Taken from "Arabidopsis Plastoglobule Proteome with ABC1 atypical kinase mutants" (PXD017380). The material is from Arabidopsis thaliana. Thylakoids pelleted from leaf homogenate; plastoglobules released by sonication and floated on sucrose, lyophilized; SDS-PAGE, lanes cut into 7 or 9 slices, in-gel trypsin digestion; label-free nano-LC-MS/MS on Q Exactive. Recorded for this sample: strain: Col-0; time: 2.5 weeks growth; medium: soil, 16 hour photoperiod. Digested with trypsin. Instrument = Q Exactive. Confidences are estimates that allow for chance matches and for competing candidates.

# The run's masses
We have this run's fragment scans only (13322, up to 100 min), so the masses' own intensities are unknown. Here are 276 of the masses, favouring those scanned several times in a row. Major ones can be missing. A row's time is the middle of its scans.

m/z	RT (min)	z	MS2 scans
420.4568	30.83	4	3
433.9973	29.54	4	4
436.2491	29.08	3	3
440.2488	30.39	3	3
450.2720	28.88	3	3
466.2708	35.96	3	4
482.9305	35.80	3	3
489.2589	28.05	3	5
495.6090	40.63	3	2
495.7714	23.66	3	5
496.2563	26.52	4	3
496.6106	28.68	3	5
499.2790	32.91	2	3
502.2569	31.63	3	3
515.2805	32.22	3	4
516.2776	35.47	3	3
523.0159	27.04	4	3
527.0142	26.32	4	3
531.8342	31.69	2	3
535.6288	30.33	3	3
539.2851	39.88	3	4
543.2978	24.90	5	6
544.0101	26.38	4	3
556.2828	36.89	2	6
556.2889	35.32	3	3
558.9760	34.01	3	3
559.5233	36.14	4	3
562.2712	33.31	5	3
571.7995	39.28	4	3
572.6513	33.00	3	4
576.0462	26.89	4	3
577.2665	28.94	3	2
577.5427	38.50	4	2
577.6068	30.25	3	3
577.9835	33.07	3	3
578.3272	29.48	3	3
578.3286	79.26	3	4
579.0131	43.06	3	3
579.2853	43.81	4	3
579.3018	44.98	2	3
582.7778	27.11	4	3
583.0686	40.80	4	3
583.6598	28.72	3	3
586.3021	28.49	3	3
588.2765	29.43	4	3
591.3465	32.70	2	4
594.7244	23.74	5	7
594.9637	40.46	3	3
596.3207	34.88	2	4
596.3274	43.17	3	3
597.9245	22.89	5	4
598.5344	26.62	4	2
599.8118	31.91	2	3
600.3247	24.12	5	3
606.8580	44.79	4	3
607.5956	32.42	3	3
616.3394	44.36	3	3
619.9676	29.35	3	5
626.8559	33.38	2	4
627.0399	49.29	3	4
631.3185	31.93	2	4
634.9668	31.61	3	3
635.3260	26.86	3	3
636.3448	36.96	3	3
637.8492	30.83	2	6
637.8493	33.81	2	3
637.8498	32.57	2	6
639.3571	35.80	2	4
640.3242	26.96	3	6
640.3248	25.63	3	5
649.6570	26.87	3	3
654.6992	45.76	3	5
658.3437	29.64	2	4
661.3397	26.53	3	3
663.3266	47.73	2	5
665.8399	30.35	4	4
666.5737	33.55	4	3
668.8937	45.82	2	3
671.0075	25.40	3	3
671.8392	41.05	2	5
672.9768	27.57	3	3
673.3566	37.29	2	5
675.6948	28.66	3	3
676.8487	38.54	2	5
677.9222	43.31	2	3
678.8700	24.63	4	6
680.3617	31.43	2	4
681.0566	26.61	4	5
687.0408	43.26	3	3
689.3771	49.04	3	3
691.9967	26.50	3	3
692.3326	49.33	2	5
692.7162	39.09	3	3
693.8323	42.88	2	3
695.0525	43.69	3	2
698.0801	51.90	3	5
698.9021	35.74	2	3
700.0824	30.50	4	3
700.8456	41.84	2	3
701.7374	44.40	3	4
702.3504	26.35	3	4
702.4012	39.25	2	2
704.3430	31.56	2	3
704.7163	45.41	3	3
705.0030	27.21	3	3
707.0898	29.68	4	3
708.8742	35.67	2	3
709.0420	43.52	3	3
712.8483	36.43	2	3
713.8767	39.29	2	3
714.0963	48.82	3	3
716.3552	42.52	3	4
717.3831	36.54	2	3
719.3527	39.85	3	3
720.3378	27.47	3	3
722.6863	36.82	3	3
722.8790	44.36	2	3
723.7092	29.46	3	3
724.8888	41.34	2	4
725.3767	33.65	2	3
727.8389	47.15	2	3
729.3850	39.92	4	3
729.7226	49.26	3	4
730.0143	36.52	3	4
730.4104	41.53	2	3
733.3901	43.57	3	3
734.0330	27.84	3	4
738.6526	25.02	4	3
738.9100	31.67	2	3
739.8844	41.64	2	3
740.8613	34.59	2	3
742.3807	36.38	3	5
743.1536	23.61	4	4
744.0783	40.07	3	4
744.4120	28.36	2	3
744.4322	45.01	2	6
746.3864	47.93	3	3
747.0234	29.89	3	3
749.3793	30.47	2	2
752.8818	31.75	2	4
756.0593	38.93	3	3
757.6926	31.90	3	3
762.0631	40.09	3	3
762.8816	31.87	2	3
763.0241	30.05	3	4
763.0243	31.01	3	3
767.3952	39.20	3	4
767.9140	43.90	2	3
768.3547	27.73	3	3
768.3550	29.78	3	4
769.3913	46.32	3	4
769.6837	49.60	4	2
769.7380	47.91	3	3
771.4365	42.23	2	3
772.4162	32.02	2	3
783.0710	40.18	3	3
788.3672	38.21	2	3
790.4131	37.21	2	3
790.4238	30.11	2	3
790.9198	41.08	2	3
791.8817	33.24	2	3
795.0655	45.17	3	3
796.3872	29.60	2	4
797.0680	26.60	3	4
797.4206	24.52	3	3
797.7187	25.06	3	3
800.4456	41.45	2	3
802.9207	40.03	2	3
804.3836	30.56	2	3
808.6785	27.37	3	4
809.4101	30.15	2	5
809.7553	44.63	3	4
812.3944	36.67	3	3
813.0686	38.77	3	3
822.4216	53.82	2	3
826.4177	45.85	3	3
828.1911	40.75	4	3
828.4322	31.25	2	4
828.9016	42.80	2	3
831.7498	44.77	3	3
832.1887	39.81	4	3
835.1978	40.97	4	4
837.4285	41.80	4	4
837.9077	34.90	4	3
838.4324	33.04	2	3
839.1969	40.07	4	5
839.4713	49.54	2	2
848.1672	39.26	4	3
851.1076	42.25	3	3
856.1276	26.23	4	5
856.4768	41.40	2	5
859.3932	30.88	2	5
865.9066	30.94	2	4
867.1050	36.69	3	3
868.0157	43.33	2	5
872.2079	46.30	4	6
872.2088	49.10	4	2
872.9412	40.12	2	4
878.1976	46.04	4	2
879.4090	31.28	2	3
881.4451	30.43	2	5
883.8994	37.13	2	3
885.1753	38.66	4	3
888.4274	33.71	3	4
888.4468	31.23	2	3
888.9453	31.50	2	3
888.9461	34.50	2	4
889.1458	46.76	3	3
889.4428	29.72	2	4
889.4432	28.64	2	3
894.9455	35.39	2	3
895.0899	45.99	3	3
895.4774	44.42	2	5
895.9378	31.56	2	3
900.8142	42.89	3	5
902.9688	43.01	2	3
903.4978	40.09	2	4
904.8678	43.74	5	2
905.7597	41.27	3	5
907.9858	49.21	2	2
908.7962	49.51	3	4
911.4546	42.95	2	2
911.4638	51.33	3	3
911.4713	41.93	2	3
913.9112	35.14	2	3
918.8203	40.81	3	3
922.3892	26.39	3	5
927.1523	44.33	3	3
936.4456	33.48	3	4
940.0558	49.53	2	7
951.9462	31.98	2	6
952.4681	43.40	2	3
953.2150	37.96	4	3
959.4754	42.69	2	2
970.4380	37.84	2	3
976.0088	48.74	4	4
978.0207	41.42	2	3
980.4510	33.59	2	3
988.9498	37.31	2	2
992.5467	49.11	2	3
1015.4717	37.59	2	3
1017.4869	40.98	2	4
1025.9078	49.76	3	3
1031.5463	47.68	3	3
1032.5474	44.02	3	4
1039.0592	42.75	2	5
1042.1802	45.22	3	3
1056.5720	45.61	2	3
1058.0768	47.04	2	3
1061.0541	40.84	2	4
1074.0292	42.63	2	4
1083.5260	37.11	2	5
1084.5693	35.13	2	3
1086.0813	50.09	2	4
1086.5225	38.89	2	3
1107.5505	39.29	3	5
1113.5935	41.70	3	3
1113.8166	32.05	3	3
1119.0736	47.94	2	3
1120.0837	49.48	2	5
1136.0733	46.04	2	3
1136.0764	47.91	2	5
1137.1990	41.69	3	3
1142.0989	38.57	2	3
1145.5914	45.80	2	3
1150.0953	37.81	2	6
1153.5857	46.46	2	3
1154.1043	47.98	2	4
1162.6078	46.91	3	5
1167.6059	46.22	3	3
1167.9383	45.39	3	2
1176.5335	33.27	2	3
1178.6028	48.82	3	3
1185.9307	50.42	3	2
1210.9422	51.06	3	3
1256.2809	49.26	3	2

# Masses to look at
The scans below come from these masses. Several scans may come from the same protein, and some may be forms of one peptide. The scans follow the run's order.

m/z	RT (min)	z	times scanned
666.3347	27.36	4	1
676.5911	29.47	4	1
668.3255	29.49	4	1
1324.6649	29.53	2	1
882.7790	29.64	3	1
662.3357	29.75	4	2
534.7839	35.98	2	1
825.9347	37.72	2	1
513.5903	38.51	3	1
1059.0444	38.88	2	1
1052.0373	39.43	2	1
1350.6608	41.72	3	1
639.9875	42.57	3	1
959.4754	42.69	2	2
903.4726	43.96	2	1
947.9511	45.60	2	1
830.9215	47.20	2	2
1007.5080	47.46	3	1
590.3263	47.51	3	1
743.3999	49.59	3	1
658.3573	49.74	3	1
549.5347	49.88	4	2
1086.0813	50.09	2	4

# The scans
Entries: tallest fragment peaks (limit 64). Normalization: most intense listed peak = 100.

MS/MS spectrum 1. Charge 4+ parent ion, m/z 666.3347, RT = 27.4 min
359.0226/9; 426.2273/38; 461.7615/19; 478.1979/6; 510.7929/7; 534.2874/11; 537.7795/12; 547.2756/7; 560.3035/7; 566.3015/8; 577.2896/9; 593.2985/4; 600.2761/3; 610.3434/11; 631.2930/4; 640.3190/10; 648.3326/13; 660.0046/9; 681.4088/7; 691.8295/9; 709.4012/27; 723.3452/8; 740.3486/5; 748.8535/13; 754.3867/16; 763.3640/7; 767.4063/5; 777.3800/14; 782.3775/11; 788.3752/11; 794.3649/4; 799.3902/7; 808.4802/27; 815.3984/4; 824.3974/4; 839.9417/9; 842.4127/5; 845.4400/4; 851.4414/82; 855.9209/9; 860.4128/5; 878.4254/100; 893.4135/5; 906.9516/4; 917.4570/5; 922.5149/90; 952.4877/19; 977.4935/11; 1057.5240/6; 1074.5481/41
Rank 1: SLVAYHEVGH(+15.99)AVC(+57.02)GTLTPGHDAVQK (confidence 20%); or SLVAYH(+15.99)EVGHAVC(+57.02)GTLTPGHDAVQK (confidence 15%)
From: ATP-dependent zinc metalloprotease FTSH 2, chloroplastic (FTSH2, O80860), if the peptide is right
Fragment matches for the leading candidate:
851.4414 y8+
426.2273 y8++
952.4877 y9+
754.3867 y7+
777.3800 y15++
748.8535 b14++
534.2874 b5+
788.3752 y22+++
782.3775 b7-H2O+
640.3190 b12++
855.9209 b16++
560.3035 y5+
799.3902 b15++

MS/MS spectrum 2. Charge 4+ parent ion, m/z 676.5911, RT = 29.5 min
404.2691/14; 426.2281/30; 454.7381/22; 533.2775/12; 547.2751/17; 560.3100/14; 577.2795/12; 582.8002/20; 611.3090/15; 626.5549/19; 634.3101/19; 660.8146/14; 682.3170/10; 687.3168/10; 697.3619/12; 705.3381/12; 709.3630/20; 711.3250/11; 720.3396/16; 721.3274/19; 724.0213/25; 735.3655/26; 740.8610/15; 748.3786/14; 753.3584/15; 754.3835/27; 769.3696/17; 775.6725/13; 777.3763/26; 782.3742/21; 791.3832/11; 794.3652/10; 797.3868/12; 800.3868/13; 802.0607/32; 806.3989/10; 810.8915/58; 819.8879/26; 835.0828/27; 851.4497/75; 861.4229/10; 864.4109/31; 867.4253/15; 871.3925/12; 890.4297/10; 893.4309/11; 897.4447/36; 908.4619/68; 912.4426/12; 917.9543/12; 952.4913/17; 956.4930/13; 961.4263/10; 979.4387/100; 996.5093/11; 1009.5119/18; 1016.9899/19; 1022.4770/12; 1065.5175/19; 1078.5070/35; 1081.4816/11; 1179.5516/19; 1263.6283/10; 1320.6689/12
Rank 1: SLVAYHEVGH(+57.02)AVC(+57.02)GTLTPGHDAVQK (confidence 35%); or SLVAYHEVGHAVC(+57.02)GTLTPGH(+57.02)DAVQK (confidence 15%); or SLVAYH(+57.02)EVGHAVC(+57.02)GTLTPGHDAVQK (confidence 5%)
From: ATP-dependent zinc metalloprotease FTSH 2, chloroplastic (FTSH2, O80860), if the peptide is right
Fragment matches for the leading candidate:
851.4497 y8+
810.8915 b15-H2O++
802.0607 y22+++
426.2281 y8++
754.3835 y7+
835.0828 y23+++
819.8879 b15++
777.3763 y15++
724.0213 y20+++
782.3742 b7-H2O+
1016.9899 y19++
769.3696 b14++
952.4913 y9+
611.3090 b11++
740.8610 b13++
867.4253 b16-H2O++
560.3100 y5+
956.4930 b9+
800.3868 b7+
1320.6689 b12+
917.9543 b17-H2O++
533.2775 y10++
577.2795 int. PGHDAV
697.3619 y6+

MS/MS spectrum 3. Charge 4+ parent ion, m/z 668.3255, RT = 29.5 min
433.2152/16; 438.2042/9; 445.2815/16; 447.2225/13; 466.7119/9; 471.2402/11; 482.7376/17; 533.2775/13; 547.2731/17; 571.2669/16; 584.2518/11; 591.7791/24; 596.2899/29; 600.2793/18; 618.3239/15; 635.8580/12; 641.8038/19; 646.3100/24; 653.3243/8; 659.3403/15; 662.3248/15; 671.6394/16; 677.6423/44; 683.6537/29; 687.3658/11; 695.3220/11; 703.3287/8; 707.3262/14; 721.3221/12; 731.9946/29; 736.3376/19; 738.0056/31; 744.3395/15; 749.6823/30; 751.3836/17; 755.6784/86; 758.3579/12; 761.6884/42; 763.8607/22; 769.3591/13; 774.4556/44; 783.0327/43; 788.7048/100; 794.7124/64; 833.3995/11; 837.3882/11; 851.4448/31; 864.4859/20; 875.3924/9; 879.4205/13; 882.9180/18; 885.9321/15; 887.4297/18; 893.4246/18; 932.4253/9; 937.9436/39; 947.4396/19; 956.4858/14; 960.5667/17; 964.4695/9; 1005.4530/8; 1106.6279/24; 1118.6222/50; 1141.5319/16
Rank 1: SLVAYHEVGHAVC(+57.02)GTLTPGHDAVQK, carrying an aluminium ion in place of three protons (+23.958 Da) at an undetermined site (confidence 40%)
From: ATP-dependent zinc metalloprotease FTSH 2, chloroplastic (FTSH2, O80860), if the peptide is right
Fragment matches:
547.2731 b10++
1141.5319 y21-H2O++
445.2815 y4+
956.4858 b9+
721.3221 y6+
584.2518 y5+
695.3220 y13-H2O++
438.2042 y8++
875.3924 y8+
703.3287 b13-H2O++

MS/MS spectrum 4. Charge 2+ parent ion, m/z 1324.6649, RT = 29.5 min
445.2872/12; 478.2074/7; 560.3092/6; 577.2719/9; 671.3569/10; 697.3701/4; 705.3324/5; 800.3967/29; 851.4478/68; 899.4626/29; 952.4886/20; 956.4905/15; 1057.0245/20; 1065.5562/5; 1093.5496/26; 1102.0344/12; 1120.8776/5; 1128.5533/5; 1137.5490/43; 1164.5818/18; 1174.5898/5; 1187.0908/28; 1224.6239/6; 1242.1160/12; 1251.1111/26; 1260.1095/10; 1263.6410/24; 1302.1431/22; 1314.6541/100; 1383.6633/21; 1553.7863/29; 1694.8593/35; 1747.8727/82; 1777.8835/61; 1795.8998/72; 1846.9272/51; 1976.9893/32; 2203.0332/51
Rank 1: SLVAYHEVGHAVC(+57.02)GTLTPGHDAVQK selected as M+2 (confidence 99%)
From: ATP-dependent zinc metalloprotease FTSH 2, chloroplastic (FTSH2, O80860)
Fragment matches:
1314.6541 prec-H2O++
1747.8727 y17+
1795.8998 b17+
851.4478 y8+
1777.8835 b17-H2O+
1846.9272 y18+
1694.8593 b16+
899.4626 b8+
800.3967 b7+
1553.7863 y15+
1093.5496 b10+
1263.6410 b12+
1383.6633 y13+
1057.0245 y20++
952.4886 y9+
1164.5818 b11+
956.4905 b9+
445.2872 y4+
1242.1160 b24-NH3++
671.3569 b6+
478.2074 int. PGHDA
560.3092 y5+
1065.5562 y10+
697.3701 y6+

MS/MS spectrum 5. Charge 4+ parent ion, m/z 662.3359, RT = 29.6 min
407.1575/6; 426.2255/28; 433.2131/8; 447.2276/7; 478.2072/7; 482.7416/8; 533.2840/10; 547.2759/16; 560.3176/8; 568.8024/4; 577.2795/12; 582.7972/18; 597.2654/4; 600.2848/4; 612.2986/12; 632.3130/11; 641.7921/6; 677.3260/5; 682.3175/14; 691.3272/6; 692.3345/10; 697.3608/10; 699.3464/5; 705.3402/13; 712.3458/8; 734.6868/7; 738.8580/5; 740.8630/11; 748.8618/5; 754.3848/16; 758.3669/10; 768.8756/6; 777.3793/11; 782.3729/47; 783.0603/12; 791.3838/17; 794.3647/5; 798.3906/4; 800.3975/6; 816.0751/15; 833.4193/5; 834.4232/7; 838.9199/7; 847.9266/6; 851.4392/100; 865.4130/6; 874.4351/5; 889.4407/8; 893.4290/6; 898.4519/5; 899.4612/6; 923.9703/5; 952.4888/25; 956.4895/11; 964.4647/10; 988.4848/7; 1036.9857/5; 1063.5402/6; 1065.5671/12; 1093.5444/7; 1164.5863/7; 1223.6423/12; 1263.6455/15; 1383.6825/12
Rank 1: SLVAYHEVGHAVC(+57.02)GTLTPGHDAVQK (confidence 99%)
From: ATP-dependent zinc metalloprotease FTSH 2, chloroplastic (FTSH2, O80860)
Fragment matches:
851.4392 y8+
782.3729 b7-H2O+
426.2255 y8++
952.4888 y9+
582.7972 b11++
791.3838 b15++
754.3848 y7+
547.2759 b10++
1263.6455 b12+
816.0751 y23+++
1223.6423 y12+
577.2795 int. PGHDAV
1383.6825 y13+
783.0603 y22+++
1065.5671 y10+
777.3793 y15++
740.8630 b14++
956.4895 b9+
533.2840 y10++
758.3669 b22+++
692.3345 y13++
697.3608 y6+
889.4407 b17-H2O++
712.3458 b13++
834.4232 y8-NH3+
1164.5863 b11+
1093.5444 b10+
478.2072 int. PGHDA
988.4848 y19++
734.6868 b21+++
838.9199 b16-H2O++
768.8756 y15-NH3++
865.4130 y17-H2O++
899.4612 b8+
800.3975 b7+
847.9266 b16++
874.4351 y17++
833.4193 y8-H2O+
898.4519 b17++
923.9703 y18++

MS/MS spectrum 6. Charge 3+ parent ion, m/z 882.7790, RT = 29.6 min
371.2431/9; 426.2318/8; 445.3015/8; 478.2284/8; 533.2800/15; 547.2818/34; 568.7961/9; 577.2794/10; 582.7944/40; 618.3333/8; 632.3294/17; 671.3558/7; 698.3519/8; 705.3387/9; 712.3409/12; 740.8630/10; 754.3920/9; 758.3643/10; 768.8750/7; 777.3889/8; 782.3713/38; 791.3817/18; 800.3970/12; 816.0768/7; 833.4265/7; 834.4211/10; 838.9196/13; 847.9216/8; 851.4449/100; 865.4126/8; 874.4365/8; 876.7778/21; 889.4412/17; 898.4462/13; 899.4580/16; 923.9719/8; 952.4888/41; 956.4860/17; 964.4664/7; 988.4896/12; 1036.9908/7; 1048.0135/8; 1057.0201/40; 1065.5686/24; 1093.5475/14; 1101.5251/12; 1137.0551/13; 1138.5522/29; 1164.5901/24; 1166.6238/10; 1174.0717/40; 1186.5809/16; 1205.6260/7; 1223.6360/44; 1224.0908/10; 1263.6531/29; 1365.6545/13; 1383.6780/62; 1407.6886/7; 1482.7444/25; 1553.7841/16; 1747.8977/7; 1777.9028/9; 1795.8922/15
Same neutral mass as scan 5, at another charge and at about the same time. Recurring here: that scan's y10+, y12+, y13+, y15++, y17++, y18++, y19++ and y23+++.
Rank 1: SLVAYHEVGHAVC(+57.02)GTLTPGHDAVQK (confidence 99%)
From: ATP-dependent zinc metalloprotease FTSH 2, chloroplastic (FTSH2, O80860)
Fragment matches:
851.4449 y8+
1383.6780 y13+
1223.6360 y12+
952.4888 y9+
1057.0201 y20++
582.7944 b11++
1174.0717 y22++
547.2818 b10++
1263.6531 b12+
1138.5522 y21++
1482.7444 y14+
1164.5901 b11+
1065.5686 y10+
876.7778 prec-H2O+++
791.3817 b15++
889.4412 b17-H2O++
632.3294 b12++
956.4860 b9+
899.4580 b8+
1553.7841 y15+
1186.5809 b23++
1795.8922 b17+
1093.5475 b10+
1137.0551 b22++
898.4462 b17++
1365.6545 y13-H2O+
838.9196 b16-H2O++
712.3409 b13++
988.4896 y19++
1101.5251 b21++
800.3970 b7+
1166.6238 y11+
834.4211 y8-NH3+
577.2794 int. PGHDAV
740.8630 b14++
1777.9028 b17-H2O+
754.3920 y7+
1048.0135 y20-H2O++
874.4365 y17++
847.9216 b16++
923.9719 y18++
777.3889 y15++
1205.6260 y12-H2O+
833.4265 y8-H2O+
816.0768 y23+++
768.8750 y15-NH3++
671.3558 b6+

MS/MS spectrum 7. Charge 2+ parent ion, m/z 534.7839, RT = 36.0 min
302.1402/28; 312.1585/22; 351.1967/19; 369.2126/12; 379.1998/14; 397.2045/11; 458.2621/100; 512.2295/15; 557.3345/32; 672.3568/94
Rank 1: (-17.03)-QVSVDVPDVK (confidence 90%)
From: ATP-dependent zinc metalloprotease FTSH 2, chloroplastic (FTSH2, O80860) (or a close relative)
Fragment matches:
458.2621 y4+
672.3568 y6+
557.3345 y5+
312.1585 int. DVP
512.2295 b5+
379.1998 b4-H2O+
369.2126 a4+
397.2045 b4+

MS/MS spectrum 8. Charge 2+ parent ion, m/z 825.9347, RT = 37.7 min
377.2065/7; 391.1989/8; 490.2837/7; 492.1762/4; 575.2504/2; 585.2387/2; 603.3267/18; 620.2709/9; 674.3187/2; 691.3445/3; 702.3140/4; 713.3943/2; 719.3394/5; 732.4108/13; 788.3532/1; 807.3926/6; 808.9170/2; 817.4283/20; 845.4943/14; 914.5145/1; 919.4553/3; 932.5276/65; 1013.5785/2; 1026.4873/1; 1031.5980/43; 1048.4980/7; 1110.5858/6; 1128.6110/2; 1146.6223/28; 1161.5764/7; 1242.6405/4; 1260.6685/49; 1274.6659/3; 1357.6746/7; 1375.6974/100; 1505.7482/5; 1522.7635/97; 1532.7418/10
Rank 1: KFDNDVSLEIIAMR (confidence 99%)
From: ATP-dependent zinc metalloprotease FTSH 2, chloroplastic (FTSH2, O80860)
Fragment matches:
1375.6974 y12+
1522.7635 y13+
932.5276 y8+
1260.6685 y11+
1031.5980 y9+
1146.6223 y10+
845.4943 y7+
732.4108 y6+
620.2709 b5+
391.1989 b3+
1161.5764 b10+
1357.6746 y12-H2O+
1048.4980 b9+
490.2837 y4+
1505.7482 y13-NH3+
719.3394 b6+
702.3140 b6-NH3+
492.1762 int. FDND
1274.6659 b11+
691.3445 a6+
919.4553 b8+
1128.6110 y10-H2O+
1013.5785 y9-H2O+
788.3532 b7-H2O+
914.5145 y8-H2O+

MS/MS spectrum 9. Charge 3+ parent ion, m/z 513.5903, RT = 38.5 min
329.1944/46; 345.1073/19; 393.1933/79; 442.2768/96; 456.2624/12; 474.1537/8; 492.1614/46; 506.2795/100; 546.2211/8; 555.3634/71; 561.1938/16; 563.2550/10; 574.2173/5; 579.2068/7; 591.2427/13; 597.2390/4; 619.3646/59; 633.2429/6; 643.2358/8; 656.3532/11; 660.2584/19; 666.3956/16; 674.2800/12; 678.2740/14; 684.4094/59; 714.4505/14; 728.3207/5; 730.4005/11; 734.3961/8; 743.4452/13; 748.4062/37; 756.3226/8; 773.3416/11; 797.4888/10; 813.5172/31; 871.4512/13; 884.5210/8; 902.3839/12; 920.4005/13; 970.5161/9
Rank 1: FDNDVSLEIIAM(+15.99)R (confidence 99%)
From: ATP-dependent zinc metalloprotease FTSH 2, chloroplastic (FTSH2, O80860)
Fragment matches:
506.2795 y4+
442.2768 y4-CH4SO+
393.1933 y3+
555.3634 y5-CH4SO+
619.3646 y5+
684.4094 y6-CH4SO+
329.1944 y3-CH4SO+
748.4062 y6+
345.1073 int. DND
660.2584 b6-H2O+
678.2740 b6+
920.4005 b8+
591.2427 b5+
902.3839 b8-H2O+
773.3416 b7-H2O+
730.4005 y6-H2O+
797.4888 y7-CH4SO+
884.5210 y8-CH4SO+
574.2173 b5-NH3+

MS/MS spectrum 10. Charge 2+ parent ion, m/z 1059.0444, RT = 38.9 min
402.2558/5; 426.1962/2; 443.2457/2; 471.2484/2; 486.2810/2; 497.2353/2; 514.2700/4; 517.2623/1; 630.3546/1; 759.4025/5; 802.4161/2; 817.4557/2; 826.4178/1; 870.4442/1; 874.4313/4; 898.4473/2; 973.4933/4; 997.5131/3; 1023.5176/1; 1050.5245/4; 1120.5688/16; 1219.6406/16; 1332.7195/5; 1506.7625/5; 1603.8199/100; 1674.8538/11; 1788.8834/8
Rank 1: AKENAPC(+71.04)IVFVDEIDAVGR (confidence 90%)
From: ATP-dependent zinc metalloprotease FTSH 2, chloroplastic (FTSH2, O80860) (or a close relative)
Fragment matches:
1603.8199 y14+
1219.6406 y11+
1120.5688 y10+
1674.8538 y15+
1788.8834 y16+
1332.7195 y12+
1506.7625 y13+
759.4025 y7+
973.4933 y9+
514.2700 b5+
874.4313 y8+
1050.5245 prec-NH3++
997.5131 b9+
497.2353 b5-NH3+
426.1962 b4-NH3+
802.4161 y14++
898.4473 b8+
1023.5176 y18++
630.3546 y6+

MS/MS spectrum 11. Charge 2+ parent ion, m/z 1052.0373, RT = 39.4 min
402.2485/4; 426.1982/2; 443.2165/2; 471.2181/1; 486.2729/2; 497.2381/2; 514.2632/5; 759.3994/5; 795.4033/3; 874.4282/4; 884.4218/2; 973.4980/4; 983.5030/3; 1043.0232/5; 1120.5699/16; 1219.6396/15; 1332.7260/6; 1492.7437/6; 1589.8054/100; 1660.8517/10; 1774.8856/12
Against scan 10, the neutral mass is about 14.01 Da lighter. Shared peaks include scan 10's b5+, y7+, y8+, y9+, y10+, y11+ and y12+. Shifted by that mass, divided by the ion's charge: scan 10's b8+ to 884.4218, b9+ to 983.5030, y13+ to 1492.7437, y14+ to 1589.8054, y14++ to 795.4033.
Rank 1: AKENAPC(+57.02)IVFVDEIDAVGR (confidence 99%)
From: ATP-dependent zinc metalloprotease FTSH 2, chloroplastic (FTSH2, O80860) (or a close relative)
Fragment matches:
1589.8054 y14+
1120.5699 y10+
1219.6396 y11+
1774.8856 y16+
1660.8517 y15+
1332.7260 y12+
1492.7437 y13+
514.2632 b5+
759.3994 y7+
1043.0232 prec-H2O++
874.4282 y8+
402.2485 y4+
973.4980 y9+
795.4033 y14++
983.5030 b9+
497.2381 b5-NH3+
426.1982 b4-NH3+
884.4218 b8+

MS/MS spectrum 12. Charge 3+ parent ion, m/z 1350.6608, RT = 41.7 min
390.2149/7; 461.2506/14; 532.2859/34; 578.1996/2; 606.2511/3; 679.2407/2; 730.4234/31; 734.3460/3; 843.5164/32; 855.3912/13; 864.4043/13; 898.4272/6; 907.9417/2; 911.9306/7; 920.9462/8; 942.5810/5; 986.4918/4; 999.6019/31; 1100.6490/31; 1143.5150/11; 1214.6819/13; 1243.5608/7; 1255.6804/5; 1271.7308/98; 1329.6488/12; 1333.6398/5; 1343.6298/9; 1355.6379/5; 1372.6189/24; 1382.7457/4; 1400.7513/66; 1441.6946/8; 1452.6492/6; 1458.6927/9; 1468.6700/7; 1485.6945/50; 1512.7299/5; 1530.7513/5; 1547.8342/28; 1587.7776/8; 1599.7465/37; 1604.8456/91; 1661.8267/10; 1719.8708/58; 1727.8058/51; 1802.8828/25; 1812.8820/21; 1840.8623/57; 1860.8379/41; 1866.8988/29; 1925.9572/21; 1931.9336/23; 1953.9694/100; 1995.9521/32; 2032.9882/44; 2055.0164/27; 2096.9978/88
Rank 1: GTGIGGGNDEREQTLNQLLTEM(+15.99)DGFEGNTGVIVVAATNR (confidence 99%)
From: ATP-dependent zinc metalloprotease FTSH 2, chloroplastic (FTSH2, O80860) (or a close relative)
Fragment matches:
1953.9694 b19+
1271.7308 y13+
1604.8456 y16+
2096.9978 y20+
1400.7513 y14+
1719.8708 y17+
1840.8623 b18+
1727.8058 b17+
1485.6945 b15+
1599.7465 b16+
532.2859 y5+
843.5164 y8+
1995.9521 y19+
999.6019 y10+
730.4234 y7+
1100.6490 y11+
1866.8988 y18+
1547.8342 y15+
2055.0164 b20+
1372.6189 b14+
1812.8820 a18+
461.2506 y4+
1214.6819 y12+
864.4043 b17++
855.3912 b17-H2O++
1143.5150 b12+
1587.7776 y29-H2O++
920.9462 b18++
1468.6700 b15-NH3+
390.2149 y3+
911.9306 b18-H2O++
1243.5608 b24-NH3++
942.5810 y9+
1382.7457 y14-H2O+
734.3460 b15-H2O++

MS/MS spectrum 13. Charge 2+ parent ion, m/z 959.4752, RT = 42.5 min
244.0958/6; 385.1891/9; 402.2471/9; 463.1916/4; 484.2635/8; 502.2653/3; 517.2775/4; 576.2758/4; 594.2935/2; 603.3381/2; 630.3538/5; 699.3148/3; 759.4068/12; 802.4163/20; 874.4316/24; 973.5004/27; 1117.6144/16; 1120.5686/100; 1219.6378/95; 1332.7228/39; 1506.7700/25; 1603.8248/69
Against scan 10, this peptide measures about 199.14 Da lighter. The peaks in common include scan 10's y8+, y9+, y10+, y11+, y12+, y13+, y14+ and y14++. Shifted by that mass: scan 10's b8+ to 699.3148 (b6+ here).
Rank 1: ENAPC(+71.04)IVFVDEIDAVGR (confidence 90%)
From: ATP-dependent zinc metalloprotease FTSH 2, chloroplastic (FTSH2, O80860) (or a close relative)
Fragment matches:
1120.5686 y10+
1219.6378 y11+
1603.8248 y14+
1332.7228 y12+
973.5004 y9+
1506.7700 y13+
874.4316 y8+
802.4163 y14++
759.4068 y7+
402.2471 y4+
484.2635 int. PC(+71.04)IV
244.0958 b2+
517.2775 y5+
699.3148 b6+

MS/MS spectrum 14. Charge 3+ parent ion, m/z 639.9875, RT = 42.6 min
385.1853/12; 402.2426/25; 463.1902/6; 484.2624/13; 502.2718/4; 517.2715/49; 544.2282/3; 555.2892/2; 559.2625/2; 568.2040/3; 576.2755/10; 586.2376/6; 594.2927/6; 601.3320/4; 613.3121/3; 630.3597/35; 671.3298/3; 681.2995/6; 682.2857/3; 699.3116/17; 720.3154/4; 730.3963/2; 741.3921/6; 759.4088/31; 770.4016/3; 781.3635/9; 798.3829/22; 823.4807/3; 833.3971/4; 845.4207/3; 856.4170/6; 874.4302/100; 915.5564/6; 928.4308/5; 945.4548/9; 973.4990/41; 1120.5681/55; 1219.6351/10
Same neutral mass as scan 13, at another charge and at about the same time. A modification may sit on another residue here, which would move the fragments between the two sites. Recurring here: that scan's b6+, y4+, y5+, y7+, y8+, y9+, y10+ and y11+.
Rank 1: E(+14.02)NAPC(+57.02)IVFVDEIDAVGR (confidence 85%)
From: ATP-dependent zinc metalloprotease FTSH 2, chloroplastic (FTSH2, O80860) (or a close relative)
Fragment matches:
874.4302 y8+
1120.5681 y10+
517.2715 y5+
973.4990 y9+
630.3597 y6+
759.4088 y7+
402.2426 y4+
798.3829 b7+
699.3116 b6+
1219.6351 y11+
781.3635 b7-NH3+
945.4548 b8+
856.4170 y8-H2O+
681.2995 b6-H2O+
741.3921 y7-H2O+
586.2376 b5+
928.4308 b8-NH3+
682.2857 b6-NH3+

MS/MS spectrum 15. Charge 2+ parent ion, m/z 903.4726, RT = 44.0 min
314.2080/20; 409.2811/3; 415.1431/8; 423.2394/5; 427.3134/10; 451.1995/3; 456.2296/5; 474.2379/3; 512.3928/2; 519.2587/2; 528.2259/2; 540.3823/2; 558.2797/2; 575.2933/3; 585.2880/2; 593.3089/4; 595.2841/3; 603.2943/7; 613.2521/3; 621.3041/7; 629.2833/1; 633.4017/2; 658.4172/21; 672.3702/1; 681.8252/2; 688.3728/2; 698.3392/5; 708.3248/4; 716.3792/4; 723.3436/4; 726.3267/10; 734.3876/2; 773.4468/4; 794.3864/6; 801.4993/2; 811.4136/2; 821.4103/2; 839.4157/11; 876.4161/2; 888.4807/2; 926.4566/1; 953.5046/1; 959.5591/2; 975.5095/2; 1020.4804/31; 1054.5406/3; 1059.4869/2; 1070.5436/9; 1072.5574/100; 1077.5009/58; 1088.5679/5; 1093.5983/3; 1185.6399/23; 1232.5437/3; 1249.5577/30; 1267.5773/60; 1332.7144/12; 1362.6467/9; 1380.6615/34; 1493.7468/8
Rank 1: GLTW(+15.99)FIPSDDPTLISK (confidence 35%)
From: ATP-dependent zinc metalloprotease FTSH 2, chloroplastic (FTSH2, O80860) (or a close relative), if the peptide is right
Fragment matches:
1072.5574 y10+
1185.6399 y11+
658.4172 y6+
314.2080 int. LIS
1332.7144 y12+
621.3041 b5+
603.2943 b5-H2O+
456.2296 b4-H2O+
593.3089 a5+
716.3792 b6-H2O+
773.4468 y7+
451.1995 int. TW(+15.99)F
613.2521 int. PSDDPT
1054.5406 y10-H2O+
474.2379 b4+
734.3876 b6+
975.5095 y9+
888.4807 y8+

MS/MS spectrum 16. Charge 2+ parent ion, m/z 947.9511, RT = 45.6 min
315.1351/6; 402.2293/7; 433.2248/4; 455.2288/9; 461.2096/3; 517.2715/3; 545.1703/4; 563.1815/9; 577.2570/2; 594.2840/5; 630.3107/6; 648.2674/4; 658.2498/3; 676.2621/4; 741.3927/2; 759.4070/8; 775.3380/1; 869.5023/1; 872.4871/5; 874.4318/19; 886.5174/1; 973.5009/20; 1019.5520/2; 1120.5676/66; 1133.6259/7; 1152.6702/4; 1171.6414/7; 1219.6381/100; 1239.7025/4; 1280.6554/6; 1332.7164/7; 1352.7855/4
Against scan 13, the neutral mass is about 23.05 Da lighter. The peaks in common include scan 13's y5+, y7+, y8+, y9+, y10+, y11+ and y12+. Moved by the same mass: scan 13's b6+ to 676.2621.
Rank 1: ENAPC(+47.98)IVFVDEIDAVGR (confidence 85%)
From: ATP-dependent zinc metalloprotease FTSH 2, chloroplastic (FTSH2, O80860) (or a close relative)
Fragment matches:
1219.6381 y11+
1120.5676 y10+
973.5009 y9+
874.4318 y8+
563.1815 b5+
759.4070 y7+
1332.7164 y12+
315.1351 b3+
648.2674 a6+
545.1703 b5-H2O+
676.2621 b6+
517.2715 y5+
658.2498 b6-H2O+
461.2096 int. PC(+47.98)IV
741.3927 y7-H2O+
775.3380 b7+

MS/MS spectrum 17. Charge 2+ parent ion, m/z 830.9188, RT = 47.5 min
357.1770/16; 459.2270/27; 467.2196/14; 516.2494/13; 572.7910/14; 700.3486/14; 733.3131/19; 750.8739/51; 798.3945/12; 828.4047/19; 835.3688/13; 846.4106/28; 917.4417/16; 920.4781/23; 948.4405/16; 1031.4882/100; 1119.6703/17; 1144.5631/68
Rank 1: TPGFSGADLANLLNEAA (confidence 90%)
From: ATP-dependent zinc metalloprotease FTSH 2, chloroplastic (FTSH2, O80860) (or a close relative)
Fragment matches:
1031.4882 b11+
1144.5631 b12+
846.4106 b9+
733.3131 b8+
828.4047 b9-H2O+
917.4417 b10+
357.1770 int. LNE
798.3945 y8-NH3+

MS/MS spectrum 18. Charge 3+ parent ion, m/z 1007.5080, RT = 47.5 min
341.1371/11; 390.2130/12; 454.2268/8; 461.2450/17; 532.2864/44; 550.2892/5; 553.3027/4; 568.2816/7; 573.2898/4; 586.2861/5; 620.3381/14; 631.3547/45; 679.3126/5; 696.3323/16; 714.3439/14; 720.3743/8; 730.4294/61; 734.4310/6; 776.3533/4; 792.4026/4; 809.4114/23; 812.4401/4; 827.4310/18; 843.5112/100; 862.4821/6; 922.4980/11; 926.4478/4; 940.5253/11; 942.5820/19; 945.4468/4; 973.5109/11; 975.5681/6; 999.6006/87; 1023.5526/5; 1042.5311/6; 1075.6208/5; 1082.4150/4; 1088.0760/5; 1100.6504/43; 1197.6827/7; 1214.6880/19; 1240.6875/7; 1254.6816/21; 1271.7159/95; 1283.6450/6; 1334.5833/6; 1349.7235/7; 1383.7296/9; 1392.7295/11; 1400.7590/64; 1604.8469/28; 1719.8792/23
Relative to scan 12, this peptide measures about 1029.46 Da lighter. The peaks in common include that scan's y9+, y10+, y11+, y12+, y13+, y14+, y16+ and y17+.
Rank 1: EQTLNQLLTEMDGFEGNTGVIVVAATNR (confidence 99%)
From: ATP-dependent zinc metalloprotease FTSH 2, chloroplastic (FTSH2, O80860) (or a close relative)
Fragment matches:
843.5112 y8+
1271.7159 y13+
999.6006 y10+
1400.7590 y14+
730.4294 y7+
631.3547 y6+
532.2864 y5+
1100.6504 y11+
1604.8469 y16+
809.4114 b7-H2O+
1719.8792 y17+
1254.6816 y13-NH3+
1214.6880 y12+
942.5820 y9+
827.4310 b7+
461.2450 y4+
696.3323 b6-H2O+
714.3439 b6+
390.2130 y3+
922.4980 b8-H2O+
940.5253 b8+
1383.7296 y14-NH3+
454.2268 b4-H2O+
568.2816 b5-H2O+
1283.6450 b11-H2O+
586.2861 b5+
1023.5526 b9-H2O+

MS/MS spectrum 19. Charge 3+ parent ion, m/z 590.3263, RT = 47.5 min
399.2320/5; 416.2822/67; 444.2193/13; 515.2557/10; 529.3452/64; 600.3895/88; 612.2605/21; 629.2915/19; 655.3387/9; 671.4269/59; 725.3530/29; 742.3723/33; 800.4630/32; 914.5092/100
Rank 1: SGADLANLLNEAAILAGR (confidence 90%)
From: ATP-dependent zinc metalloprotease FTSH 2, chloroplastic (FTSH2, O80860) (or a close relative)
Fragment matches:
914.5092 y9+
600.3895 y6+
529.3452 y5+
671.4269 y7+
742.3723 b8+
800.4630 y8+
725.3530 b8-NH3+
612.2605 b7-NH3+
629.2915 b7+
515.2557 b6+
399.2320 y4-NH3+

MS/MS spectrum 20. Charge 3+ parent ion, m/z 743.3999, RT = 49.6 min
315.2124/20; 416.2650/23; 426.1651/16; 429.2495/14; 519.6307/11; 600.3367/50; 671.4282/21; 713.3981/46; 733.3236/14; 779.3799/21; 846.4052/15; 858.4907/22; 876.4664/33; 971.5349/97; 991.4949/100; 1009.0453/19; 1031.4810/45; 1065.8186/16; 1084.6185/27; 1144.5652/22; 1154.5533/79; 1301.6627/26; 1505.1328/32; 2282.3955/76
Rank 1: TPGFSGADLANLLNE(+57.02)AAILAGR (confidence 40%)
From: ATP-dependent zinc metalloprotease FTSH 2, chloroplastic (FTSH2, O80860) (or a close relative), if the peptide is right
Fragment matches:
971.5349 y9+
1031.4810 b11+
1084.6185 y10+
416.2650 y4+
1144.5652 b12+
671.4282 y7+
846.4052 b9+
733.3236 b8+
429.2495 y8++

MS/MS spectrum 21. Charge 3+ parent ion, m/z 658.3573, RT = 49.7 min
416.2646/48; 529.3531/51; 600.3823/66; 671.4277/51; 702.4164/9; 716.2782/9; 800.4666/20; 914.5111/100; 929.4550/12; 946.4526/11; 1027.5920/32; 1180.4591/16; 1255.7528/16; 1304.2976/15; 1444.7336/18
Against scan 19, this peptide measures about 204.09 Da heavier. Recurring here: that scan's y5+, y6+, y7+, y8+ and y9+. Moved by the same mass: scan 19's b8+ to 946.4526 (b10+ here).
Rank 1: GFSGADLANLLNEAAILAGR (confidence 90%)
From: ATP-dependent zinc metalloprotease FTSH 2, chloroplastic (FTSH2, O80860) (or a close relative)
Fragment matches:
914.5111 y9+
600.3823 y6+
529.3531 y5+
671.4277 y7+
416.2646 y4+
1027.5920 y10+
800.4666 y8+
1444.7336 b15+
929.4550 b10-NH3+
946.4526 b10+

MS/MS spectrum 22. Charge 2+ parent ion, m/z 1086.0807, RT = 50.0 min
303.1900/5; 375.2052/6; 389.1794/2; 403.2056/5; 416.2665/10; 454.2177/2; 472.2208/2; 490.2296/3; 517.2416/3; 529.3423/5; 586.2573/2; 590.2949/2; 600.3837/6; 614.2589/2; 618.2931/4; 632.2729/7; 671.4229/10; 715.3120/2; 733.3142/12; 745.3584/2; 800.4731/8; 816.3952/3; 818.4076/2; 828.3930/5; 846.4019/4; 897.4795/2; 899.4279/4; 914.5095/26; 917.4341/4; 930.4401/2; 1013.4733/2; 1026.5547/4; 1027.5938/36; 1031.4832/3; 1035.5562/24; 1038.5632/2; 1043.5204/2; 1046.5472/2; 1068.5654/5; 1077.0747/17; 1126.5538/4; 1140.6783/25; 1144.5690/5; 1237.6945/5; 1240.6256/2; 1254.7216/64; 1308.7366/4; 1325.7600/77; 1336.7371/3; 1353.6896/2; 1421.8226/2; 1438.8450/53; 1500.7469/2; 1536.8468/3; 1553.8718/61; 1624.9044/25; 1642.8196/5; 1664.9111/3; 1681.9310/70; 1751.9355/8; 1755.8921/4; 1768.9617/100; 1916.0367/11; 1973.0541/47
Against scan 21, this peptide measures about 198.10 Da heavier. The peaks in common include that scan's y4+, y5+, y6+, y7+, y8+, y9+ and y10+. Moved by the same mass: scan 21's b10+ to 1144.5690 (b12+ here), b15+ to 1642.8196 (b17+ here).
Rank 1: TPGFSGADLANLLNEAAILAGR (confidence 99%)
From: ATP-dependent zinc metalloprotease FTSH 2, chloroplastic (FTSH2, O80860) (or a close relative)
Fragment matches:
1768.9617 y18+
1325.7600 y13+
1681.9310 y17+
1254.7216 y12+
1553.8718 y15+
1438.8450 y14+
1973.0541 y20+
1027.5938 y10+
914.5095 y9+
1624.9044 y16+
1140.6783 y11+
1035.5562 y21++
1077.0747 prec-H2O++
733.3142 b8+
1916.0367 y19+
416.2665 y4+
671.4229 y7+
800.4731 y8+
1751.9355 y18-NH3+
600.3837 y6+
529.3423 y5+
1144.5690 b12+
1237.6945 y12-NH3+
828.3930 b9-H2O+
1642.8196 b17+
846.4019 b9+
1755.8921 b18+
899.4279 b10-H2O+
917.4341 b10+
1308.7366 y13-NH3+
1026.5547 y21-H2O++
618.2931 b7+
1126.5538 b12-H2O+
517.2416 int. PGFSGA
490.2296 b5+
1664.9111 y17-NH3+
1031.4832 b11+
1536.8468 y15-NH3+
715.3120 b8-H2O+
1013.4733 b11-H2O+
818.4076 a9+
472.2208 b5-H2O+
1240.6256 b13-NH3+
590.2949 a7+
1500.7469 b15+
1421.8226 y14-NH3+
897.4795 y9-NH3+
1353.6896 b14-H2O+

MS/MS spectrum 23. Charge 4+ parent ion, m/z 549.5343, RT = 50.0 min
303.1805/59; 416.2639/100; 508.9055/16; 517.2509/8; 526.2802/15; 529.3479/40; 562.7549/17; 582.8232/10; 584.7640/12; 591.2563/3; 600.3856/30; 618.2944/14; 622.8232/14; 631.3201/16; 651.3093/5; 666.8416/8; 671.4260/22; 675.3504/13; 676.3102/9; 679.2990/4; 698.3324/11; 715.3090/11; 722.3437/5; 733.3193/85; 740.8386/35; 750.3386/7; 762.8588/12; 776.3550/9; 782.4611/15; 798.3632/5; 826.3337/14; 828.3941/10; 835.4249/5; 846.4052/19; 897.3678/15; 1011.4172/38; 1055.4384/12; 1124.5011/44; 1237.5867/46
Rank 1: TPGFSGADLANLLNEAAILAGR with an aluminium ion in place of three protons (+23.958 Da); the site is not settled (confidence 40%)
From: ATP-dependent zinc metalloprotease FTSH 2, chloroplastic (FTSH2, O80860) (or a close relative), if the peptide is right
Fragment matches:
416.2639 y4+
733.3193 b8+
303.1805 y3+
529.3479 y5+
600.3856 y6+
671.4260 y7+
846.4052 b9+
526.2802 y10++
618.2944 b7+
715.3090 b8-H2O+
828.3941 b9-H2O+
582.8232 y11++

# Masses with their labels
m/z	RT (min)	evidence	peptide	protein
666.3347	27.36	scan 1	SLVAYHEVGH(+15.99)AVC(+57.02)GTLTPGHDAVQK (only a guess)	FTSH2, if the peptide is right
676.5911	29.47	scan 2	SLVAYHEVGH(+57.02)AVC(+57.02)GTLTPGHDAVQK (only a guess)	FTSH2, if the peptide is right
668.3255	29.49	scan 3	SLVAYHEVGHAVC(+57.02)GTLTPGHDAVQK plus an aluminium ion in place of three protons (+23.958 Da), site not determined (only a guess)	FTSH2, if the peptide is right
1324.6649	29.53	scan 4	SLVAYHEVGHAVC(+57.02)GTLTPGHDAVQK selected as M+2	FTSH2
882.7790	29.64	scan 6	SLVAYHEVGHAVC(+57.02)GTLTPGHDAVQK	FTSH2
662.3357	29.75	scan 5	SLVAYHEVGHAVC(+57.02)GTLTPGHDAVQK	FTSH2
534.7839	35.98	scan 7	(-17.03)-QVSVDVPDVK	FTSH2 (or a close relative)
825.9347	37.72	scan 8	KFDNDVSLEIIAMR	FTSH2
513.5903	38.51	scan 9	FDNDVSLEIIAM(+15.99)R	FTSH2
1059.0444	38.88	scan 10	AKENAPC(+71.04)IVFVDEIDAVGR	FTSH2 (or a close relative)
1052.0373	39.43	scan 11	AKENAPC(+57.02)IVFVDEIDAVGR	FTSH2 (or a close relative)
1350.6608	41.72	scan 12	GTGIGGGNDEREQTLNQLLTEM(+15.99)DGFEGNTGVIVVAATNR	FTSH2 (or a close relative)
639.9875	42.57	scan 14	E(+14.02)NAPC(+57.02)IVFVDEIDAVGR	FTSH2 (or a close relative)
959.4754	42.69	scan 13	ENAPC(+71.04)IVFVDEIDAVGR	FTSH2 (or a close relative)
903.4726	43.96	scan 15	GLTW(+15.99)FIPSDDPTLISK (only a guess)	FTSH2 (or a close relative), if the peptide is right
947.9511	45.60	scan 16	ENAPC(+47.98)IVFVDEIDAVGR	FTSH2 (or a close relative)
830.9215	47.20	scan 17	TPGFSGADLANLLNEAA	FTSH2 (or a close relative)
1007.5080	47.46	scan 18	EQTLNQLLTEMDGFEGNTGVIVVAATNR	FTSH2 (or a close relative)
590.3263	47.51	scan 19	SGADLANLLNEAAILAGR	FTSH2 (or a close relative)
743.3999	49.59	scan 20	TPGFSGADLANLLNE(+57.02)AAILAGR (only a guess)	FTSH2 (or a close relative), if the peptide is right
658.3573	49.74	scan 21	GFSGADLANLLNEAAILAGR	FTSH2 (or a close relative)
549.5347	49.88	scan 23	TPGFSGADLANLLNEAAILAGR and an aluminium ion in place of three protons (+23.958 Da), position not fixed by the fragments (only a guess)	FTSH2 (or a close relative), if the peptide is right
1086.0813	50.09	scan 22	TPGFSGADLANLLNEAAILAGR	FTSH2 (or a close relative)

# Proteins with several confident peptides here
- Scans 4, 5, 6, 7, 8, 9, 10, 11, 12, 13, 14, 16, 17, 18, 19, 21 and 22: 12 peptides of ATP-dependent zinc metalloprotease FTSH 2, chloroplastic (FTSH2, O80860). These scans cover residues 315-333, 336-374, 391-400, 414-449 and 483-507 of its 695 residues. 9 of the peptides could also come from a close relative. Scans 1, 2, 3, 15, 20 and 23 may belong here too.